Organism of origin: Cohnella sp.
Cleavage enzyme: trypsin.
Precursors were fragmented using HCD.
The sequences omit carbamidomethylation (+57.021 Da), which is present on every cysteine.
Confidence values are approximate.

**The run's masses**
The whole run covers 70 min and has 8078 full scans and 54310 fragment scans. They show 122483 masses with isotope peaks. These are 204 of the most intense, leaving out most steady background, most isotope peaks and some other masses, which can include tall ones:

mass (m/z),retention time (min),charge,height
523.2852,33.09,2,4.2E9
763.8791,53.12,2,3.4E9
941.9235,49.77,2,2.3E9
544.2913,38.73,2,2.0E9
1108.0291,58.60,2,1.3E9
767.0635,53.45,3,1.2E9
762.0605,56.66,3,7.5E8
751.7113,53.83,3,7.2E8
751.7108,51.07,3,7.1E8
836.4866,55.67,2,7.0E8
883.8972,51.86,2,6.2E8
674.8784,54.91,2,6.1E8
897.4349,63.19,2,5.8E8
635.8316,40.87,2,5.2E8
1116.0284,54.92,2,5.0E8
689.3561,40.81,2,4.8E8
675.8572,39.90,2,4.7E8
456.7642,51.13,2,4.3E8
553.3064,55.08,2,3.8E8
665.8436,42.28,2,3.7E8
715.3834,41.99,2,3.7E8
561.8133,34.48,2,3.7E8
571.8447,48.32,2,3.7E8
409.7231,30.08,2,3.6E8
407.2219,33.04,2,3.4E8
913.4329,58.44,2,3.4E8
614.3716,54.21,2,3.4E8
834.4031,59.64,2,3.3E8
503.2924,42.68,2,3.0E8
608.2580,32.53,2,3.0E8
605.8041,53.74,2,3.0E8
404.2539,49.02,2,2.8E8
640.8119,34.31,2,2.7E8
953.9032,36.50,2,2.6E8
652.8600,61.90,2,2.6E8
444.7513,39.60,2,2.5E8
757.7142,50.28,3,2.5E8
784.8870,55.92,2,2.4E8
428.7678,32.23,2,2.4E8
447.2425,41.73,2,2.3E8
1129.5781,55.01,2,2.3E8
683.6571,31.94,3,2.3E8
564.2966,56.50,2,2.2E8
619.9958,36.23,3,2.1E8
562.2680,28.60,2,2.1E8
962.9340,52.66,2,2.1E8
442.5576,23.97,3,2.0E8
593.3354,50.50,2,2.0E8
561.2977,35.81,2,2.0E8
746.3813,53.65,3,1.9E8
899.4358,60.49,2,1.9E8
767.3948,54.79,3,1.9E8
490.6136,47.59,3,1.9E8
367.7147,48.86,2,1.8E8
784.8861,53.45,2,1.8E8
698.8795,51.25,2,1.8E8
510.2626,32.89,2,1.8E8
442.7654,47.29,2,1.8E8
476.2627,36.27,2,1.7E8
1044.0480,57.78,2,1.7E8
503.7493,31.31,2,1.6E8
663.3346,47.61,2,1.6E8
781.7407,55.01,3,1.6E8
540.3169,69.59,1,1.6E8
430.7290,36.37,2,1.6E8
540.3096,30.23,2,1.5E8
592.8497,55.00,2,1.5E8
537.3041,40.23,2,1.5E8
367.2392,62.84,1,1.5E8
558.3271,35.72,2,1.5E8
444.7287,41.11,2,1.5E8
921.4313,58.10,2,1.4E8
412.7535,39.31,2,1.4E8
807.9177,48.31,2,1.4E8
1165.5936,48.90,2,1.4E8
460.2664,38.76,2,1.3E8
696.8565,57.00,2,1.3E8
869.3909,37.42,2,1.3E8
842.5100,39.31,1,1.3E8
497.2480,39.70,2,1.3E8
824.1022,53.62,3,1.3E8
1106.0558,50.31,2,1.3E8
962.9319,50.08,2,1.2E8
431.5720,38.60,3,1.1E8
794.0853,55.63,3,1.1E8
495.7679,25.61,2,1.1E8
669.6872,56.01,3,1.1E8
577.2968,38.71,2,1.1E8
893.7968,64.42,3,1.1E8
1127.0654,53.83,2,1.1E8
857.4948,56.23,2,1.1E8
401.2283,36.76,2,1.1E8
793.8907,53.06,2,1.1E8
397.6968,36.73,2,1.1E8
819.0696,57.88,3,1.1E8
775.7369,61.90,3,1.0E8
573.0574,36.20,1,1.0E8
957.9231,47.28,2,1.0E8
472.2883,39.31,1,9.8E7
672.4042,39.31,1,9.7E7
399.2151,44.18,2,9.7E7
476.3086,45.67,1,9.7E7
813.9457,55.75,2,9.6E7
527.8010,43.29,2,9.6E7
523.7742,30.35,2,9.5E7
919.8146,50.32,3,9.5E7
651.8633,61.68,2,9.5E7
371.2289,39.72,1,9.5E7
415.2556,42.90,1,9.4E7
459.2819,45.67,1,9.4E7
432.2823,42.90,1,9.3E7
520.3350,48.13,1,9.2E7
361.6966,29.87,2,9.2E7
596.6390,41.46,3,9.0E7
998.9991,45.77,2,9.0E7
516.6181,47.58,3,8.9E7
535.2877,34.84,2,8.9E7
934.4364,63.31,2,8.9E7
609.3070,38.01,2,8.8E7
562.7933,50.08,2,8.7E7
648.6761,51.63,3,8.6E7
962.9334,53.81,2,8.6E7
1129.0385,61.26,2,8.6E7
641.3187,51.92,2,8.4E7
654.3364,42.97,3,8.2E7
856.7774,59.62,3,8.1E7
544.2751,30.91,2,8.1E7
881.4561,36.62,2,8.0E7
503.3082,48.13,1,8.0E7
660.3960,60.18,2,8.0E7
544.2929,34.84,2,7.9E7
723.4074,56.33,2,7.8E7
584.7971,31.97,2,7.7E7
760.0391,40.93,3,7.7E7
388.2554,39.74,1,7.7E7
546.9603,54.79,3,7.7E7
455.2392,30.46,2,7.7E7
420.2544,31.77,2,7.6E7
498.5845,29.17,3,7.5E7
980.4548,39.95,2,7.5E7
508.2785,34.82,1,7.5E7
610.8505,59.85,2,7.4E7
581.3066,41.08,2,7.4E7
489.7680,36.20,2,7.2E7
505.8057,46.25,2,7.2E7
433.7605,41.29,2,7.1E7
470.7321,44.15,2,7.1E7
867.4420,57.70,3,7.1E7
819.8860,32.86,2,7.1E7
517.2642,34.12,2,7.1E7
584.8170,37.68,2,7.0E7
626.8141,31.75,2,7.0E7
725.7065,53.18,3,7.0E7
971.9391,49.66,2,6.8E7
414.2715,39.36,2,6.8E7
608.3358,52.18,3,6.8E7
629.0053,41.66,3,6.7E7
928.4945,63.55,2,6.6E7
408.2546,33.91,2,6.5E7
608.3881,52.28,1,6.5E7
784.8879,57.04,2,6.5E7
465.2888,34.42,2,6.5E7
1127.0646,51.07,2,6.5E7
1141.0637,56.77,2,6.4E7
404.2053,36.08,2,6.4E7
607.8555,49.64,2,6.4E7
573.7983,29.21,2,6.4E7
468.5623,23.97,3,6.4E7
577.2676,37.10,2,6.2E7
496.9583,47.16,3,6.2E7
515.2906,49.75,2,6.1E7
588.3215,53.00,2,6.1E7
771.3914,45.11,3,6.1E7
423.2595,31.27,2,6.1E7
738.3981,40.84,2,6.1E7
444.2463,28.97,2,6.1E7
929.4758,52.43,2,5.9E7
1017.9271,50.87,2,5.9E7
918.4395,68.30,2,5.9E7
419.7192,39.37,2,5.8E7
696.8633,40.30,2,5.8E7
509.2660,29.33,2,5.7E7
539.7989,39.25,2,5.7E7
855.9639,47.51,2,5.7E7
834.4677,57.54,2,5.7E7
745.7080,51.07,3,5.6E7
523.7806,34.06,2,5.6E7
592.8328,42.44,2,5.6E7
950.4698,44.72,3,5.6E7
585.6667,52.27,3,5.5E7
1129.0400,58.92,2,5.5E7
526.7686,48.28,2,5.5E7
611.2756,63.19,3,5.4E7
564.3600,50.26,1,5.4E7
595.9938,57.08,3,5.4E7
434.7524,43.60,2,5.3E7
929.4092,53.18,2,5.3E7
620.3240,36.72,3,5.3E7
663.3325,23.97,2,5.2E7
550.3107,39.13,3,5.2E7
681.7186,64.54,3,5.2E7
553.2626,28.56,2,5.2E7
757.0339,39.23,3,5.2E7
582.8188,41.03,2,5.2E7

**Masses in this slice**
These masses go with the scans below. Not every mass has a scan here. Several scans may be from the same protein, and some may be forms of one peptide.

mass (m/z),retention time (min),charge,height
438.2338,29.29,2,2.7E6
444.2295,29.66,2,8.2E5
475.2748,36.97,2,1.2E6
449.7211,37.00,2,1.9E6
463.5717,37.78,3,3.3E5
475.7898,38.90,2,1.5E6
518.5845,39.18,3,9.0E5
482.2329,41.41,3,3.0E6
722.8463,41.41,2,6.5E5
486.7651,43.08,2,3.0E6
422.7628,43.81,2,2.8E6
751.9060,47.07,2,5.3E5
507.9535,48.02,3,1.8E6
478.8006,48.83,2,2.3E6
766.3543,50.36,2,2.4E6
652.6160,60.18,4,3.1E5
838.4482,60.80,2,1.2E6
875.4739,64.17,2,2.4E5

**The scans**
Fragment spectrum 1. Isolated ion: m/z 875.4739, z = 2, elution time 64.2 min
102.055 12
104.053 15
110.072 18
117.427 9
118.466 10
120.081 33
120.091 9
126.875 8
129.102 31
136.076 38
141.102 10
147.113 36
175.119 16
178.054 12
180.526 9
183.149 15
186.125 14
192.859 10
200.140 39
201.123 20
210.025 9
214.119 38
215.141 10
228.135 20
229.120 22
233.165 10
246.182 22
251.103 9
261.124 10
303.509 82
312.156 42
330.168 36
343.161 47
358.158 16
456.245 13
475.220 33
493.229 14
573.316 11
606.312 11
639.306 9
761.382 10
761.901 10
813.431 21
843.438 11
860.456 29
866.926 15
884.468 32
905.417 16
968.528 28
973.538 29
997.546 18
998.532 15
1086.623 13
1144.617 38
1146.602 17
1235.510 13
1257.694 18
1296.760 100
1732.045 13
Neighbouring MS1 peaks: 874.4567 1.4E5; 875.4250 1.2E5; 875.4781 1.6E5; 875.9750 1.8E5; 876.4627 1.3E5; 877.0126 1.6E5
Best hit: DLTYLFIAHDLAMVK [99%]
Source protein: ATP-binding cassette domain-containing protein (KB449_21915, A0ABT6TLM4, Cohnella hashimotonis)
Fragment ions: M immonium = 104.053; H immonium = 110.072; F immonium = 120.081; y1-H2O = 129.102; Y immonium = 136.076; y1 = 147.113; a2 = 201.123; b2 = 229.120; y2 = 246.182; b3-H2O = 312.156; b3 = 330.168; b4-H2O = 475.220; b4 = 493.229; b5 = 606.312; y7 = 813.431; y8 = 884.468; y9 = 997.546; y10 = 1144.617; y11 = 1257.694

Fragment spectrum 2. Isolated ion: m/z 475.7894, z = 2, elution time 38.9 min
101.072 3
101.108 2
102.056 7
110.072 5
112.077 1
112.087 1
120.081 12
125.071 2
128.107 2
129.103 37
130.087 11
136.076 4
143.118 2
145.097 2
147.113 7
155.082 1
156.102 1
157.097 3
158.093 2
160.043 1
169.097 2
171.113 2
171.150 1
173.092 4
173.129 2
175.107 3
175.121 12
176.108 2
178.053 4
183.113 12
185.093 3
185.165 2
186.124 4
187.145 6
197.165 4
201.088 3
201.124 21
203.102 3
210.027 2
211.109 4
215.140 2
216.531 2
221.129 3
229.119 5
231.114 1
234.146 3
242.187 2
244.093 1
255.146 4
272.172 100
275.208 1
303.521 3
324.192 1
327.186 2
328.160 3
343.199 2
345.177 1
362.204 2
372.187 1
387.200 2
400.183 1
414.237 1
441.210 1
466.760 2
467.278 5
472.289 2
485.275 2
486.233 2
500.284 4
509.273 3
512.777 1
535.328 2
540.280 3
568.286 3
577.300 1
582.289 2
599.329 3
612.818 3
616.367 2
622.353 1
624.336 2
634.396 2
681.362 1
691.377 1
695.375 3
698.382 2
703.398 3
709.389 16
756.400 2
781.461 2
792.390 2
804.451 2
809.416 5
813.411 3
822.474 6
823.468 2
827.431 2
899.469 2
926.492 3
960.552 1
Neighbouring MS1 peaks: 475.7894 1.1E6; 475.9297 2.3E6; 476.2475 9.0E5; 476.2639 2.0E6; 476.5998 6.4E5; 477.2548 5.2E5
Best hit: KISLFQSK [99%]
Source protein: ABC transporter substrate-binding protein (KB449_10490, A0ABT6TEX3, Cohnella hashimotonis)
Fragment ions: Q immonium = 101.072; a1 = 101.108; F immonium = 120.081; y1-H2O = 129.103; y1-NH3 = 130.087; y1 = 147.113; y2 = 234.146; b2 = 242.187; y3-NH3 = 345.177; y3 = 362.204; precursor-NH3++ = 467.278; y4 = 509.273; y5 = 622.353; y6-H2O = 691.377; y6 = 709.389; y7 = 822.474

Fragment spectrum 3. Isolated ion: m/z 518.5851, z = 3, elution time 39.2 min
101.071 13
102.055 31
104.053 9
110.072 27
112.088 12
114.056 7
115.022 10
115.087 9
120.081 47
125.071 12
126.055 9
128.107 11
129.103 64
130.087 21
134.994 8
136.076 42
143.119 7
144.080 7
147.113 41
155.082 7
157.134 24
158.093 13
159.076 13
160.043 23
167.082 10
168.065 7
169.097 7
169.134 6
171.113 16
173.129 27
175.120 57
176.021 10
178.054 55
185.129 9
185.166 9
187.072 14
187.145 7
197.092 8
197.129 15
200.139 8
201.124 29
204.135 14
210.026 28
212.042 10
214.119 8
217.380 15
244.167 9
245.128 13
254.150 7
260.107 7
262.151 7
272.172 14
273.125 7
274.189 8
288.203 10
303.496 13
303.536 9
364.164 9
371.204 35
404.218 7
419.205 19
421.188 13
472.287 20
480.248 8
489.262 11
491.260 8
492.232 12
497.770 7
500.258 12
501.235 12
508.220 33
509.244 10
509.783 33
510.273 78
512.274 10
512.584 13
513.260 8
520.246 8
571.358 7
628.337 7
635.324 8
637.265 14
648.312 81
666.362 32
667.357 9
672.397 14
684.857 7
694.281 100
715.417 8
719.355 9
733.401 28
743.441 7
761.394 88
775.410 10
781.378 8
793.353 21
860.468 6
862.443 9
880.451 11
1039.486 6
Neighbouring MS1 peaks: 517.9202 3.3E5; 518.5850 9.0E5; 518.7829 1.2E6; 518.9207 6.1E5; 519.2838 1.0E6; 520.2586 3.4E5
Best hit: RGETFGLVGESGCGK [99%]
Source protein: ATP-binding cassette domain-containing protein (KB449_21915, A0ABT6TLM4, Cohnella hashimotonis)
Fragment ions: E immonium = 102.055; R-NH3 immonium = 112.088; F immonium = 120.081; y1-H2O = 129.103; y1-NH3 = 130.087; y1 = 147.113; y2 = 204.135; y3 = 364.164; y4 = 421.188; y5 = 508.220; precursor-H2O+++ = 512.584; y6 = 637.265; b6 = 648.312; y7 = 694.281; a7 = 733.401; b7 = 761.394; y8 = 793.353; b8 = 860.468

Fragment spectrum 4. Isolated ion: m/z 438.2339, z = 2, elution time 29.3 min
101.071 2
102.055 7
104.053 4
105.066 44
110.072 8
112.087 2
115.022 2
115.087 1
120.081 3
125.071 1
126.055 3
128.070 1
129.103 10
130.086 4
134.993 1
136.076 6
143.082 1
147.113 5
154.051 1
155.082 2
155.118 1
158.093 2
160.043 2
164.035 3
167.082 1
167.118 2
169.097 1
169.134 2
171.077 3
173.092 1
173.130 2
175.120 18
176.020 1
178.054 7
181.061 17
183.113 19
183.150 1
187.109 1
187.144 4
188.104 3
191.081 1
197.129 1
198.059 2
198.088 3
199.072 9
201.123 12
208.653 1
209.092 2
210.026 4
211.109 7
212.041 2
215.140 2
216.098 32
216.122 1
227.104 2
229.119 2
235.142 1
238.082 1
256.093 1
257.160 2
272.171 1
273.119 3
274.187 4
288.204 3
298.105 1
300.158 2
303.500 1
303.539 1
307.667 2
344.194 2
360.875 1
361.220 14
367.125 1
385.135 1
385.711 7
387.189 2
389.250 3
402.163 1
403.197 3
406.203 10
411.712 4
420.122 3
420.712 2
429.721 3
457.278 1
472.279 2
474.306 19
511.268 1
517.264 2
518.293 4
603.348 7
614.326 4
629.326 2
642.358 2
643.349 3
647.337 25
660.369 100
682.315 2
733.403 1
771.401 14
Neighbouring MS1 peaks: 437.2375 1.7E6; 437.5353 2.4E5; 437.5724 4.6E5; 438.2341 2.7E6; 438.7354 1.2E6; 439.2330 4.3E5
Best hit: SQGELSVR [99%]
Source protein: Extracellular solute-binding protein (KB449_16170, A0ABT6TI53, Cohnella hashimotonis)
Fragment ions: Q immonium = 101.071; E immonium = 102.055; R-NH3 immonium = 112.087; y1-NH3 = 158.093; internal-SV-H2O = 169.097; internal-LS-CO = 173.130; y1 = 175.120; internal-LS-H2O = 183.113; internal-SV = 187.109; a2 = 188.104; b2-H2O = 198.088; b2-NH3 = 199.072; internal-LS = 201.123; b2 = 216.098; b3-NH3 = 256.093; y2-NH3 = 257.160; b3 = 273.119; y2 = 274.187; internal-GEL = 300.158; y3-NH3 = 344.194; y3 = 361.220; b4-NH3 = 385.135; y7-H2O++ = 385.711; internal-GELS = 387.189; b4 = 402.163; precursor-NH3++ = 429.721; y4-NH3 = 457.278; y4 = 474.306; y5 = 603.348; y6-H2O = 642.358; y6-NH3 = 643.349; y6 = 660.369; y7-NH3 = 771.401

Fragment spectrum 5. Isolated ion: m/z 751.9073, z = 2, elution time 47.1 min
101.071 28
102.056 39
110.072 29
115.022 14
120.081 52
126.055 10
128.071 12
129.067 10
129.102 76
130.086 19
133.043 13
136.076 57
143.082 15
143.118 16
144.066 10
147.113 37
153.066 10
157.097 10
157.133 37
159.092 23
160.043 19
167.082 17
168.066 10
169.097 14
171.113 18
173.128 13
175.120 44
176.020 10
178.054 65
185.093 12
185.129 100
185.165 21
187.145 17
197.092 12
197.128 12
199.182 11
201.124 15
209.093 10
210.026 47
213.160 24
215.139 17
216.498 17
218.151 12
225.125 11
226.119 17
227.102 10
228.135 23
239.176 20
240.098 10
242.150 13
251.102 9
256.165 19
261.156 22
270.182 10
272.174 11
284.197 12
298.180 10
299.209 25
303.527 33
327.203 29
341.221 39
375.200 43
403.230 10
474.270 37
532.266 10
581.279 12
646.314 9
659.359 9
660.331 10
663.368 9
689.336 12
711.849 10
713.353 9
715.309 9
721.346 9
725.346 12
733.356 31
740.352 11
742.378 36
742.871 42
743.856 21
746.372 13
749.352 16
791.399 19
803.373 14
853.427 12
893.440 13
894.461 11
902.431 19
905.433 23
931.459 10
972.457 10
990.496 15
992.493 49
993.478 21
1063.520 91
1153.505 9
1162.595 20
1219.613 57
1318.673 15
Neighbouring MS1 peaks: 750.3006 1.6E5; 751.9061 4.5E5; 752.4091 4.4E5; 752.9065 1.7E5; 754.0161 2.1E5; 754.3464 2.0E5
Best hit: IAVGVASNW[Dioxidation]VVNNK [85%] / anything else [15%]
Source protein: ABC transporter substrate-binding protein (KB449_10490, A0ABT6TEX3, Cohnella hashimotonis)
Fragment ions: y1-H2O = 129.102; y1-NH3 = 130.086; y1 = 147.113; a2 = 157.133; W immonium = 159.092; b2 = 185.129; internal-AVG = 228.135; internal-VGV = 256.165; y2 = 261.156; b3 = 284.197; internal-AVGV = 327.203; b4 = 341.221; y3 = 375.200; y4 = 474.270; y9++ = 532.266; y6 = 791.399; y7 = 905.433; y8 = 992.493; y9 = 1063.520; y10 = 1162.595; y11 = 1219.613; y12 = 1318.673

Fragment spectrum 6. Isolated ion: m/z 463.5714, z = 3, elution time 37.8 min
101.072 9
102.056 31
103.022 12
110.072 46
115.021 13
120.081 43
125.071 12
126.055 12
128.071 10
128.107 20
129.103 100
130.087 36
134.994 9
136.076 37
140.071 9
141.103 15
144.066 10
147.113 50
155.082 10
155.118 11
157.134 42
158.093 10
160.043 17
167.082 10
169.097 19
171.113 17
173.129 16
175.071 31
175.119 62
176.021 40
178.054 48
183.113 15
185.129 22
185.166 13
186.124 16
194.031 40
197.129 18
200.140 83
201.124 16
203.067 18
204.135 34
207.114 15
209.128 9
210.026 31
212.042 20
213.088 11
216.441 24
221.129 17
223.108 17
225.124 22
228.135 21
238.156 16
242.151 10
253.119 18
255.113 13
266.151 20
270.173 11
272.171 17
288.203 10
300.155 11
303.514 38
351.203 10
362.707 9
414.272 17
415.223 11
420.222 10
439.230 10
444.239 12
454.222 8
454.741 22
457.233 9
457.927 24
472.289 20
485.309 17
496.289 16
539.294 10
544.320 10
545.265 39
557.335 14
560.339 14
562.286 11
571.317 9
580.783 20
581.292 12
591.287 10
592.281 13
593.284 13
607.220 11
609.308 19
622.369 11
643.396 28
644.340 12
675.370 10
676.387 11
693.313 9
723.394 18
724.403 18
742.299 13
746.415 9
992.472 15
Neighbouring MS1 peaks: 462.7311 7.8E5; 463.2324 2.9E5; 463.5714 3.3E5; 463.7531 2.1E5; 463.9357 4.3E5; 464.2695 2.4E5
Best hit: NIAPDMALKDGDK via the M+1 peak [98%]
Source protein: ABC transporter substrate-binding protein (KB449_10490, A0ABT6TEX3, Cohnella hashimotonis)
Fragment ions: y1-H2O = 129.103; y1-NH3 = 130.087; y1 = 147.113; a2 = 200.140; b2 = 228.135; y8++ = 439.230; precursor-H2O+++ = 457.233; y10++ = 545.265; y5 = 562.286; y11++ = 580.783; y6 = 675.370; y7 = 746.415; y9 = 992.472

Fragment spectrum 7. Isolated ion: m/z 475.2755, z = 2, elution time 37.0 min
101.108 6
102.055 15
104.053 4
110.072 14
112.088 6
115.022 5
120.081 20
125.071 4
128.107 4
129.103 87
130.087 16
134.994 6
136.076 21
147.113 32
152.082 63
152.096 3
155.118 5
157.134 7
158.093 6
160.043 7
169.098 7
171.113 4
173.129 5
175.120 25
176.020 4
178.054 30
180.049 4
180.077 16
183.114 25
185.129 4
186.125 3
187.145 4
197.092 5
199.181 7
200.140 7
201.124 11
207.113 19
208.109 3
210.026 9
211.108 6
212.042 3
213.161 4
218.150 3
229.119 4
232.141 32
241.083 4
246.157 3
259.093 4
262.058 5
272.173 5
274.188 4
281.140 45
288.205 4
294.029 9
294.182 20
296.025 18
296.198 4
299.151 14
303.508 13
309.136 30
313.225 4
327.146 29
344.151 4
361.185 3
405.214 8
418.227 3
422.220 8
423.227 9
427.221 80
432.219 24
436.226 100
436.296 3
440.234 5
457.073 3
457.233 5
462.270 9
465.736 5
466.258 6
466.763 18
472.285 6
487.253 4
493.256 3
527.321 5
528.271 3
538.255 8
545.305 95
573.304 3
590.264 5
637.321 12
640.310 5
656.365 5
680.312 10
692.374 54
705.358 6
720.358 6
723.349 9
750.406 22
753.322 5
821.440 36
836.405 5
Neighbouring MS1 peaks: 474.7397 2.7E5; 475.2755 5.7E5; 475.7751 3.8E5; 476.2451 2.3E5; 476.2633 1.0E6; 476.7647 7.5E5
Best hit: KAIVDEFK [99%]
Source protein: ABC transporter substrate-binding protein (KB449_10490, A0ABT6TEX3, Cohnella hashimotonis)
Fragment ions: a1 = 101.108; E immonium = 102.055; F immonium = 120.081; y1-H2O = 129.103; y1-NH3 = 130.087; y1 = 147.113; b2-NH3 = 183.114; b2 = 200.140; y2 = 294.182; b3-NH3 = 296.198; b3 = 313.225; y3-H2O = 405.214; y3 = 423.227; precursor-NH3++ = 466.763; b5 = 527.321; y4 = 538.255; y5 = 637.321; b6 = 656.365; y6 = 750.406; y7 = 821.440

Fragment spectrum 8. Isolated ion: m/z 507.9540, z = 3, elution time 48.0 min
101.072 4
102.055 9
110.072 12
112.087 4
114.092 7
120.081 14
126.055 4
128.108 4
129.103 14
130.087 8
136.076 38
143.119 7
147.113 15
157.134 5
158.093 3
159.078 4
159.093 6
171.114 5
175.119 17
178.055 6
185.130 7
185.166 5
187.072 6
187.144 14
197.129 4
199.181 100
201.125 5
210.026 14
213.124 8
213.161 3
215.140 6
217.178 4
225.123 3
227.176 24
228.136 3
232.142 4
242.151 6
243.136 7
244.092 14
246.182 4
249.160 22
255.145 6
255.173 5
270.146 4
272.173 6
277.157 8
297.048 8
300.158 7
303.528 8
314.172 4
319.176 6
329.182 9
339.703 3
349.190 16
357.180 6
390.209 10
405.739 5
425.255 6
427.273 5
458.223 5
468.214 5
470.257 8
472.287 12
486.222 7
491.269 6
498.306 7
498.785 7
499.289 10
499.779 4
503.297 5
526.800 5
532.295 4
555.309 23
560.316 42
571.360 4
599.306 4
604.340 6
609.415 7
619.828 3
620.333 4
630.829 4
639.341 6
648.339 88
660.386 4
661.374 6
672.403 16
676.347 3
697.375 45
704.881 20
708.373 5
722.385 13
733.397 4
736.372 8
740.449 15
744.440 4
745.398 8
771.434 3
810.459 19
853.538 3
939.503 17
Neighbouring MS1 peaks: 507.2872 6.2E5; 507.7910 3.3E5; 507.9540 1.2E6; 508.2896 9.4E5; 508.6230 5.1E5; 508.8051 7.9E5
Best hit: IIGEGLEIHGLASGR [99%]
Source protein: ATP-binding cassette domain-containing protein (KB449_21915, A0ABT6TLM4, Cohnella hashimotonis)
Fragment ions: E immonium = 102.055; H immonium = 110.072; R-NH3 immonium = 112.087; internal-IG-CO = 143.119; internal-LA-CO = 157.134; y1-NH3 = 158.093; internal-AS = 159.078; internal-IG = 171.114; y1 = 175.119; internal-LA = 185.130; internal-GE = 187.072; a2 = 199.181; internal-LE-CO = 215.140; internal-LE-H2O = 225.123; b2 = 227.176; y2 = 232.142; internal-GLA = 242.151; internal-LE = 243.136; internal-GEG = 244.092; internal-IGE = 300.158; y3 = 319.176; internal-GLAS = 329.182; y7++ = 349.190; internal-IGEG = 357.180; y4 = 390.209; y8++ = 405.739; b5 = 470.257; y5 = 503.297; y10++ = 526.800; y11++ = 555.309; y6 = 560.316; y12++ = 619.828; y12++ iso1 = 620.333; y13-H2O++ = 639.341; y13++ = 648.339; y7 = 697.375; y14++ = 704.881; y8 = 810.459; y9 = 939.503

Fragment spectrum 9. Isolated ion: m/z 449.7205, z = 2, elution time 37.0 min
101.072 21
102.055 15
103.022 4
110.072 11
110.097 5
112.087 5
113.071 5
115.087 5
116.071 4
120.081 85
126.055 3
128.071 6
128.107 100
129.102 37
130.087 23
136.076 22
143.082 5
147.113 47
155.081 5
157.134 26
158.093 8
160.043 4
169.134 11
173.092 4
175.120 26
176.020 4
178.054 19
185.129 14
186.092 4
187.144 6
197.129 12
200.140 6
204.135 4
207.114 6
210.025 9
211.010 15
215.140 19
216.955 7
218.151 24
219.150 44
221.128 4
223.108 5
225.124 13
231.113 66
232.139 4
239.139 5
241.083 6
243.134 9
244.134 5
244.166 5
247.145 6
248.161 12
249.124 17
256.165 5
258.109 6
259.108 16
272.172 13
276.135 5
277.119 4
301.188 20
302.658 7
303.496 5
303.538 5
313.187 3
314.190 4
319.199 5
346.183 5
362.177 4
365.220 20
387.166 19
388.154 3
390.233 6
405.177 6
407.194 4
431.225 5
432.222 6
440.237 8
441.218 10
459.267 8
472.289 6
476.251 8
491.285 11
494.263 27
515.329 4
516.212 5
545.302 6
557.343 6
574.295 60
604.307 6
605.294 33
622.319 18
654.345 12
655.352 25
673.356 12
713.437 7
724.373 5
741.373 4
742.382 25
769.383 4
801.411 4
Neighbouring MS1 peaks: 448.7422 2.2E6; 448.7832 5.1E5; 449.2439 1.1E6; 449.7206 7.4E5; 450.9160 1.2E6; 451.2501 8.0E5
Best hit: EFQEFAK [99%]
Source protein: ABC transporter substrate-binding protein (KB449_10490, A0ABT6TEX3, Cohnella hashimotonis)
Fragment ions: Q immonium = 101.072; a1 = 102.055; F immonium = 120.081; y1-H2O = 129.102; y1-NH3 = 130.087; y1 = 147.113; y2-H2O = 200.140; y2 = 218.151; a2 = 249.124; b2-H2O = 259.108; b2 = 277.119; y5-H2O++ = 302.658; y3 = 365.220; b3-H2O = 387.166; b3-NH3 = 388.154; b3 = 405.177; y4-H2O = 476.251; y4 = 494.263; b4-H2O = 516.212; y5-H2O = 604.307; y5-NH3 = 605.294; y5 = 622.319; y6 = 769.383

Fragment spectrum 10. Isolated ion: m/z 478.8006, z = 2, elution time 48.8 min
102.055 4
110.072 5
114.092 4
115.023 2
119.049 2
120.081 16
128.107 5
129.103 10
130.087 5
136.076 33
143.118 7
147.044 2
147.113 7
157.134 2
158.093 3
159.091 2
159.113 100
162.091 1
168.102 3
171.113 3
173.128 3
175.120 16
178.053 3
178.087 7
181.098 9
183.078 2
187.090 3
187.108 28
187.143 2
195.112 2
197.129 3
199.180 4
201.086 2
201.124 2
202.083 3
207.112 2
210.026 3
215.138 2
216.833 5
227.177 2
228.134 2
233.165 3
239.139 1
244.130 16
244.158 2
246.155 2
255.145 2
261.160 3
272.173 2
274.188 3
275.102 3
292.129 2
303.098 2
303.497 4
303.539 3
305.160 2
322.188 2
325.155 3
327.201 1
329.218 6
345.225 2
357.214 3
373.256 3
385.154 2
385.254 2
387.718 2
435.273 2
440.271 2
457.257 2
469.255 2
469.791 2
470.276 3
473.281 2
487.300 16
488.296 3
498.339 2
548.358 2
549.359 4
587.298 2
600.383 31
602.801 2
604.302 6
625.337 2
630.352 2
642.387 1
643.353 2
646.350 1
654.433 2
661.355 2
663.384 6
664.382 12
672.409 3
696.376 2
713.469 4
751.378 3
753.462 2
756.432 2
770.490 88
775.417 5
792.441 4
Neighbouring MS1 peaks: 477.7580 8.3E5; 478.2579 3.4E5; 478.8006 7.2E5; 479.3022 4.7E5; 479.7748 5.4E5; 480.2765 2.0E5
Best hit: SVGLINVVR [99%]
Source protein: HPr kinase/phosphorylase (hprK, A0ABT6TS22, Cohnella hashimotonis)
Fragment ions: internal-GL-CO = 143.118; y1-NH3 = 158.093; a2 = 159.113; internal-GL = 171.113; y1 = 175.120; b2 = 187.108; internal-LI-CO = 199.180; internal-LI = 227.177; internal-IN = 228.134; b3 = 244.130; y2 = 274.188; internal-INV = 327.201; a4 = 329.218; b4 = 357.214; y3 = 373.256; precursor-H2O++ = 469.791; y4 = 487.300; y5 = 600.383; y6 = 713.469; y7-NH3 = 753.462; y7 = 770.490

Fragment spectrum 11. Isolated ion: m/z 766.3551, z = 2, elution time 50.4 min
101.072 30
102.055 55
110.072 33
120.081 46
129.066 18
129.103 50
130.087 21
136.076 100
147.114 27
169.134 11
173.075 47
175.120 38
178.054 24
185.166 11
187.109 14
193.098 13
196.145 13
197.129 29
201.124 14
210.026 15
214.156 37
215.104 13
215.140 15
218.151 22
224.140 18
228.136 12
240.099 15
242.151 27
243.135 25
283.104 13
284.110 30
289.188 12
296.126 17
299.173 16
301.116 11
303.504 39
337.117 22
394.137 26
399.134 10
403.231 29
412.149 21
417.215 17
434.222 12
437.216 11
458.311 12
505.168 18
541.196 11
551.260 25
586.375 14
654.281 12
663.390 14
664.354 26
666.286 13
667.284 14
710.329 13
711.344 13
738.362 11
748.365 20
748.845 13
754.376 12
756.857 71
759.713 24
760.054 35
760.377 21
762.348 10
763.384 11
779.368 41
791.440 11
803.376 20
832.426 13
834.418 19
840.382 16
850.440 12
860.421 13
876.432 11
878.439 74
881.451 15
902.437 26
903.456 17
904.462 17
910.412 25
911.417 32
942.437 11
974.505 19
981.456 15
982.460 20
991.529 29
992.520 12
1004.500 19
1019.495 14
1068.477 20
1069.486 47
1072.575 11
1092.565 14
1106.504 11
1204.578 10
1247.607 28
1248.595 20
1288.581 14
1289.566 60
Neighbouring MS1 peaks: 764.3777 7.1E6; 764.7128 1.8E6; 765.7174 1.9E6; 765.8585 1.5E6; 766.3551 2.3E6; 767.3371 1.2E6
Best hit: QLGYSAAEEFMQR via the M+2 peak [75%] / anything else [25%]
Source protein: HPr kinase/phosphorylase (hprK, A0ABT6TS22, Cohnella hashimotonis), if the peptide is right
Fragment ions: a1 = 101.072; E immonium = 102.055; F immonium = 120.081; Y immonium = 136.076; y1 = 175.120; a2 = 214.156; b2-H2O = 224.140; b2 = 242.151; b3 = 299.173; y3 = 434.222; y5 = 710.329; precursor-NH3++ = 756.857; y7 = 910.412; y7 iso1 = 911.417; y8 = 981.456; y8 iso1 = 982.460; y9 = 1068.477; y9 iso1 = 1069.486; y11 = 1288.581

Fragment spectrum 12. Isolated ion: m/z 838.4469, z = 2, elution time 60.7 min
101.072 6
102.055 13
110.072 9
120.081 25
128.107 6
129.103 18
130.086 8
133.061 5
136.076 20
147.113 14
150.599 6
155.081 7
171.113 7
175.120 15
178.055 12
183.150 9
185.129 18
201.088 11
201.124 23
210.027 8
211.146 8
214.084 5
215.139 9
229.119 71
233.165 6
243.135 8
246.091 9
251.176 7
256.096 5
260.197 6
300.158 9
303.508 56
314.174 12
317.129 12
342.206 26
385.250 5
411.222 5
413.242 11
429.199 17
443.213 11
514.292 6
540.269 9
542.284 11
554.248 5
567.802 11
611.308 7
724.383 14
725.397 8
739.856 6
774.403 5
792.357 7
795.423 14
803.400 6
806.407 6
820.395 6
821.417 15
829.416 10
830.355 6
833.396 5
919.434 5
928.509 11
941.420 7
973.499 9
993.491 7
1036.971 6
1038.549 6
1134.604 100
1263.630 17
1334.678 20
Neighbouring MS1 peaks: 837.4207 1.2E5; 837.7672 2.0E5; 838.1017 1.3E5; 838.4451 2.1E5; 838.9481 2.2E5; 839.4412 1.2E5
Best hit: VEIAEPLEALAETYK [99%]
Source protein: ABC transporter substrate-binding protein (KB449_10490, A0ABT6TEX3, Cohnella hashimotonis)
Fragment ions: E immonium = 102.055; y1-H2O = 129.103; y1-NH3 = 130.086; Y immonium = 136.076; y1 = 147.113; internal-PL-CO = 183.150; internal-IA = 185.129; internal-AE = 201.088; a2 = 201.124; internal-PL = 211.146; internal-EI-CO = 215.139; b2 = 229.119; internal-EI = 243.135; internal-EIA = 314.174; b3 = 342.206; y3 = 411.222; b4 = 413.242; internal-EIAE = 443.213; a5 = 514.292; y4 = 540.269; b5 = 542.284; y10++ = 567.802; y5 = 611.308; y6 = 724.383; y7 = 795.423; y10 = 1134.604; y11 = 1263.630; y12 = 1334.678

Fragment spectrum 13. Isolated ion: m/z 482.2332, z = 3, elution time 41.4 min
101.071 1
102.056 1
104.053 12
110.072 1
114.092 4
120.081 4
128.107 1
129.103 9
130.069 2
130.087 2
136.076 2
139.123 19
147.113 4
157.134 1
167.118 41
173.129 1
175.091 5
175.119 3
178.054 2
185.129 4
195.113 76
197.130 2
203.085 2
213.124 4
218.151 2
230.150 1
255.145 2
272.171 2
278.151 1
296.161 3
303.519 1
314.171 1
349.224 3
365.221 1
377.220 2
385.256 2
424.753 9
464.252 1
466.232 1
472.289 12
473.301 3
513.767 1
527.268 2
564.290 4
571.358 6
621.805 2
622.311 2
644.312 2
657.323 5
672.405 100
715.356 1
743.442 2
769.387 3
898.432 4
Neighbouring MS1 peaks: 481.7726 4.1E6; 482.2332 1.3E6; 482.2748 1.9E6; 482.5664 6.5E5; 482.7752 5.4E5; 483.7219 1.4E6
Compared with scan 9, the neutral mass is about 546.25 Da heavier. Shared peaks include that scan's y1, y2, y3 and y6.
Best hit: MADTKEFQEFAK [90%]
Source protein: ABC transporter substrate-binding protein (KB449_10490, A0ABT6TEX3, Cohnella hashimotonis)
Fragment ions: Q immonium = 101.071; E immonium = 102.056; M immonium = 104.053; F immonium = 120.081; y1-H2O = 129.103; y1-NH3 = 130.087; y1 = 147.113; a2 = 175.091; b2 = 203.085; y2 = 218.151; y3 = 365.221; y8++ = 513.767; y9++ = 564.290; y10++ = 621.805; y10++ iso1 = 622.311; y11++ = 657.323; y6 = 769.387; y7 = 898.432

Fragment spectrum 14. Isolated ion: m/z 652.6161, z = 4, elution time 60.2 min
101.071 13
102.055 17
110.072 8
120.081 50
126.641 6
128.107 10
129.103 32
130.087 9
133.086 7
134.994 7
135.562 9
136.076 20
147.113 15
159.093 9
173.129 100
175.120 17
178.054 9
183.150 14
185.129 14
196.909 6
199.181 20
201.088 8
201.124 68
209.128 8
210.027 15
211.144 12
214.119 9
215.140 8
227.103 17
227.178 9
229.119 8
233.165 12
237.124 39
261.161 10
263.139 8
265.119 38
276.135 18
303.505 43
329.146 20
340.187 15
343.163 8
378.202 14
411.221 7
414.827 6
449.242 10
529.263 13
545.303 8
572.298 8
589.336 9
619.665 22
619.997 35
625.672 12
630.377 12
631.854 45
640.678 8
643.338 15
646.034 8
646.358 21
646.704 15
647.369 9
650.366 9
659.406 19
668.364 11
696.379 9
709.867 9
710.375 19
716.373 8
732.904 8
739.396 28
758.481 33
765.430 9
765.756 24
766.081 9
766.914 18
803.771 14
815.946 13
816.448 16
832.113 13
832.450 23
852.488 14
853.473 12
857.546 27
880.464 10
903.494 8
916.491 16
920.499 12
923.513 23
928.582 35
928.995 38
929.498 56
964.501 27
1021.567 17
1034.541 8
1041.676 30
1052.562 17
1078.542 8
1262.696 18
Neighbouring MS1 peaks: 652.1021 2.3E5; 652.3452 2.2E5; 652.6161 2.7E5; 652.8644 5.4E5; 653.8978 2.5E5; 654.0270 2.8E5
Best hit: ISLFQSKVEIAEPLEALAETYKK [99%]
Source protein: ABC transporter substrate-binding protein (KB449_10490, A0ABT6TEX3, Cohnella hashimotonis)
Fragment ions: Q immonium = 101.071; E immonium = 102.055; F immonium = 120.081; y1-H2O = 129.103; y1-NH3 = 130.087; Y immonium = 136.076; y1 = 147.113; a2 = 173.129; b2 = 201.124; y4-H2O++ = 261.161; internal-EPL = 340.187; internal-IAEP = 411.221; b5-NH3 = 572.298; b5 = 589.336; y11++ = 631.854; y5 = 668.364; y12++ = 696.379; y6 = 739.396; y22+++ = 832.113; y22+++ iso1 = 832.450; y7 = 852.488; y8 = 923.513; y9-H2O = 1034.541; y9 = 1052.562; y11 = 1262.696
Probably co-isolated: TYLAVVSAVAALK, charge 2, m/z 653.40; its peaks: b2 = 265.119; b3 = 378.202; b4 = 449.242; y7 = 659.406; y8 = 758.481; y9 = 857.546; y10 = 928.582

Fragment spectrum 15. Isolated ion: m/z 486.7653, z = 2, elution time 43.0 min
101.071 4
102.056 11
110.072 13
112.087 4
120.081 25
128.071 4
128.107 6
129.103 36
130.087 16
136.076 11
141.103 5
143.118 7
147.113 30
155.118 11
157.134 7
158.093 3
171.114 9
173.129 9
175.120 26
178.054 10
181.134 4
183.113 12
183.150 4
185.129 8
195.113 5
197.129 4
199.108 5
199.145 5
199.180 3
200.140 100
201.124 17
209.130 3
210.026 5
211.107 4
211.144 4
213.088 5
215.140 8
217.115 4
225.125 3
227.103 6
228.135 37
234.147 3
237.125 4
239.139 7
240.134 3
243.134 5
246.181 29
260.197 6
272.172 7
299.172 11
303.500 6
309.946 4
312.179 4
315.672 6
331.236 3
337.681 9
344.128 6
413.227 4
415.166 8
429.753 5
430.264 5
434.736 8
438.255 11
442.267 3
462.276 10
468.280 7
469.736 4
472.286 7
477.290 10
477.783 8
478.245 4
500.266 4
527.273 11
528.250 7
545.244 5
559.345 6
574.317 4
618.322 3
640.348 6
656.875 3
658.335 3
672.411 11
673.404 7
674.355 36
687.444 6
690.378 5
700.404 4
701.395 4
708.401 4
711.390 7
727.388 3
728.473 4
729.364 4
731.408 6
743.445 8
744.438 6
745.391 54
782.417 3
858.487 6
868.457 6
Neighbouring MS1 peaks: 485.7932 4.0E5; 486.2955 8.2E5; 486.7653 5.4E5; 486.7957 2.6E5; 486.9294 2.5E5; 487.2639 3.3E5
Best hit: NIAPDMALK [99%]
Source protein: ABC transporter substrate-binding protein (KB449_10490, A0ABT6TEX3, Cohnella hashimotonis)
Fragment ions: y1-H2O = 129.103; y1-NH3 = 130.087; y1 = 147.113; a2 = 200.140; b2-NH3 = 211.107; b2 = 228.135; y2 = 260.197; b3 = 299.172; y3 = 331.236; y6++ = 337.681; internal-PDM = 344.128; internal-APDM = 415.166; y4 = 462.276; internal-PDMAL = 528.250; y6 = 674.355; y7-H2O = 727.388; y7 = 745.391

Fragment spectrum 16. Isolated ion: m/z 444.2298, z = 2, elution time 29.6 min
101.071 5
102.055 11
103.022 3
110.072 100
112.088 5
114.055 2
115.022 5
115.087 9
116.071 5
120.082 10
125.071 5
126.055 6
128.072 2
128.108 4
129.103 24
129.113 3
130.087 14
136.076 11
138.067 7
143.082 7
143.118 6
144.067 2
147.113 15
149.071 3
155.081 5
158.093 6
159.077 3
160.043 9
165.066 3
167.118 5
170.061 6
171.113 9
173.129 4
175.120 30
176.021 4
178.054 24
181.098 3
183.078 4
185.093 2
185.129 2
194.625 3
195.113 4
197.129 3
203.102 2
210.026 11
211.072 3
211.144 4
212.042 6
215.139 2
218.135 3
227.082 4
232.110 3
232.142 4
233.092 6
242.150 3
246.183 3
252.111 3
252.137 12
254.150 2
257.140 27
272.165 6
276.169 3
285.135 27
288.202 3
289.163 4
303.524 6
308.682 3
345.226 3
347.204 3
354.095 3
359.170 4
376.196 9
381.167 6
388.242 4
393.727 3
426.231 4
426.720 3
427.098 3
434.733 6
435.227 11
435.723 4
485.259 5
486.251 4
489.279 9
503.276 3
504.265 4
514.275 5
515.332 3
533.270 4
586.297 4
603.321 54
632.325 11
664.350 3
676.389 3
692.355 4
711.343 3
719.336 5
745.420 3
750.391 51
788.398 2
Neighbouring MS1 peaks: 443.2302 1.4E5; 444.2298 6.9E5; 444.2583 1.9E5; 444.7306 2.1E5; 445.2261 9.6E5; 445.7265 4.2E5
Best hit: HFNLSGGR [99%]
Source protein: ATP-binding cassette domain-containing protein (KB449_21915, A0ABT6TLM4, Cohnella hashimotonis)
Fragment ions: H immonium = 110.072; R-NH3 immonium = 112.088; F immonium = 120.082; R immonium = 129.113; y1-NH3 = 158.093; y1 = 175.120; y2 = 232.142; a2 = 257.140; b2 = 285.135; y3 = 289.163; y4-NH3 = 359.170; y4 = 376.196; b3-H2O = 381.167; precursor-H2O++ = 435.227; y5 = 489.279; y6-NH3 = 586.297; y6 = 603.321; y7 = 750.391

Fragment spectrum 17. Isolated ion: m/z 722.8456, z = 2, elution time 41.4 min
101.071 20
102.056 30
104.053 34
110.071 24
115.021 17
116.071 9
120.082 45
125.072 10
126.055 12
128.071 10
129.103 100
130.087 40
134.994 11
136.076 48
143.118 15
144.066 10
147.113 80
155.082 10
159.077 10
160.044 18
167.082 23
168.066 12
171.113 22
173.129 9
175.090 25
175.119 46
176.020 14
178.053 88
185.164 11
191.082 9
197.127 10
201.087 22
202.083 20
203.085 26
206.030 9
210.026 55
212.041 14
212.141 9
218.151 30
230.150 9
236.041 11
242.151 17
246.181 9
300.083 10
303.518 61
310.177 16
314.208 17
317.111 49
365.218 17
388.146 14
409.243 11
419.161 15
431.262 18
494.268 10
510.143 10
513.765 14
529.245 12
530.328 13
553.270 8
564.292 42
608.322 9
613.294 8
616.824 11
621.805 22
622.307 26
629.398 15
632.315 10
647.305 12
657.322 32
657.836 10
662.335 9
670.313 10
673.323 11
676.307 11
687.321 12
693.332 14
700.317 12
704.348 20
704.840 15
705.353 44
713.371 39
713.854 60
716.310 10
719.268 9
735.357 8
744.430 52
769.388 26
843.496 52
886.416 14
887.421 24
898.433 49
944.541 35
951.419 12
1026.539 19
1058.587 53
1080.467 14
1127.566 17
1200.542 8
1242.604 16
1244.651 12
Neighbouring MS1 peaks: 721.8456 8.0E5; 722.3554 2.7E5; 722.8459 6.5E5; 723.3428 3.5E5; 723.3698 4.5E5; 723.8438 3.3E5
The same neutral mass as scan 13, at another charge and at about the same time. The peaks in common include that scan's y2, y3, y6, y7, y8++, y9++, y10++ and y11++.
Best hit: MADTKEFQEFAK [99%]
Source protein: ABC transporter substrate-binding protein (KB449_10490, A0ABT6TEX3, Cohnella hashimotonis)
Fragment ions: Q immonium = 101.071; E immonium = 102.056; M immonium = 104.053; F immonium = 120.082; y1-H2O = 129.103; y1-NH3 = 130.087; y1 = 147.113; a2 = 175.090; b2 = 203.085; y2 = 218.151; y3 = 365.218; b4 = 419.161; y8++ = 513.765; b5-H2O = 529.245; y9++ = 564.292; y10-NH3++ = 613.294; y10++ = 621.805; y10++ iso1 = 622.307; y11++ = 657.322; y6 = 769.388; y7 = 898.433; b8 = 951.419; b9 = 1080.467; y9 = 1127.566; y10 = 1242.604
Probably co-isolated: SNDANTVDVVNAVK, charge 2, m/z 723.37; its peaks: b2 = 202.083; y2 = 246.181; b3 = 317.111; b4 = 388.146; y4 = 431.262; y5 = 530.328; y6 = 629.398; y7 = 744.430; y8 = 843.496; y9 = 944.541; y10 = 1058.587; y12 = 1244.651

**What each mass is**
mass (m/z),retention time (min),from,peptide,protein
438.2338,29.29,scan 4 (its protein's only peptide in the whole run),SQGELSVR,Extracellular solute-binding protein (A0ABT6TI53) (rests on one peptide)
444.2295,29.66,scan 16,HFNLSGGR,ATP-binding cassette domain-containing protein (A0ABT6TLM4)
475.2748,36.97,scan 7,KAIVDEFK,ABC transporter substrate-binding protein (A0ABT6TEX3)
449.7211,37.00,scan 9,EFQEFAK,ABC transporter substrate-binding protein (A0ABT6TEX3)
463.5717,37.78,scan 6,NIAPDMALKDGDK via the M+1 peak,ABC transporter substrate-binding protein (A0ABT6TEX3)
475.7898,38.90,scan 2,KISLFQSK,ABC transporter substrate-binding protein (A0ABT6TEX3)
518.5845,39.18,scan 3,RGETFGLVGESGCGK,ATP-binding cassette domain-containing protein (A0ABT6TLM4)
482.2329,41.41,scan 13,MADTKEFQEFAK,ABC transporter substrate-binding protein (A0ABT6TEX3)
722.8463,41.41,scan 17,MADTKEFQEFAK,ABC transporter substrate-binding protein (A0ABT6TEX3)
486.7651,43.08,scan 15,NIAPDMALK,ABC transporter substrate-binding protein (A0ABT6TEX3)
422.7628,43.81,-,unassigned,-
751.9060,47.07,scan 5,IAVGVASNW[Dioxidation]VVNNK,ABC transporter substrate-binding protein (A0ABT6TEX3)
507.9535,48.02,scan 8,IIGEGLEIHGLASGR,ATP-binding cassette domain-containing protein (A0ABT6TLM4)
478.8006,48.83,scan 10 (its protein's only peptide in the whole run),SVGLINVVR,hprK (rests on one peptide)
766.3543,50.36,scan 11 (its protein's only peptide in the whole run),QLGYSAAEEFMQR via the M+2 peak (uncertain),"hprK, if the peptide is right (rests on one peptide)"
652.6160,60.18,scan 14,ISLFQSKVEIAEPLEALAETYKK,ABC transporter substrate-binding protein (A0ABT6TEX3)
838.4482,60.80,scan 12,VEIAEPLEALAETYK,ABC transporter substrate-binding protein (A0ABT6TEX3)
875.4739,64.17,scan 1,DLTYLFIAHDLAMVK,ATP-binding cassette domain-containing protein (A0ABT6TLM4)

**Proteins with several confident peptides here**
- Scans 1, 3, 8 and 16: 4 peptides of ATP-binding cassette domain-containing protein (KB449_21915, A0ABT6TLM4, Cohnella hashimotonis). These scans cover residues 15-22, 36-50, 110-124 and 201-215 of its 318 residues.
- Scans 2, 5, 6, 7, 9, 12, 13, 14, 15 and 17: 9 peptides of ABC transporter substrate-binding protein (KB449_10490, A0ABT6TEX3, Cohnella hashimotonis). These scans cover residues 40-63, 122-134, 218-229, 294-307 and 331-338 of its 415 residues.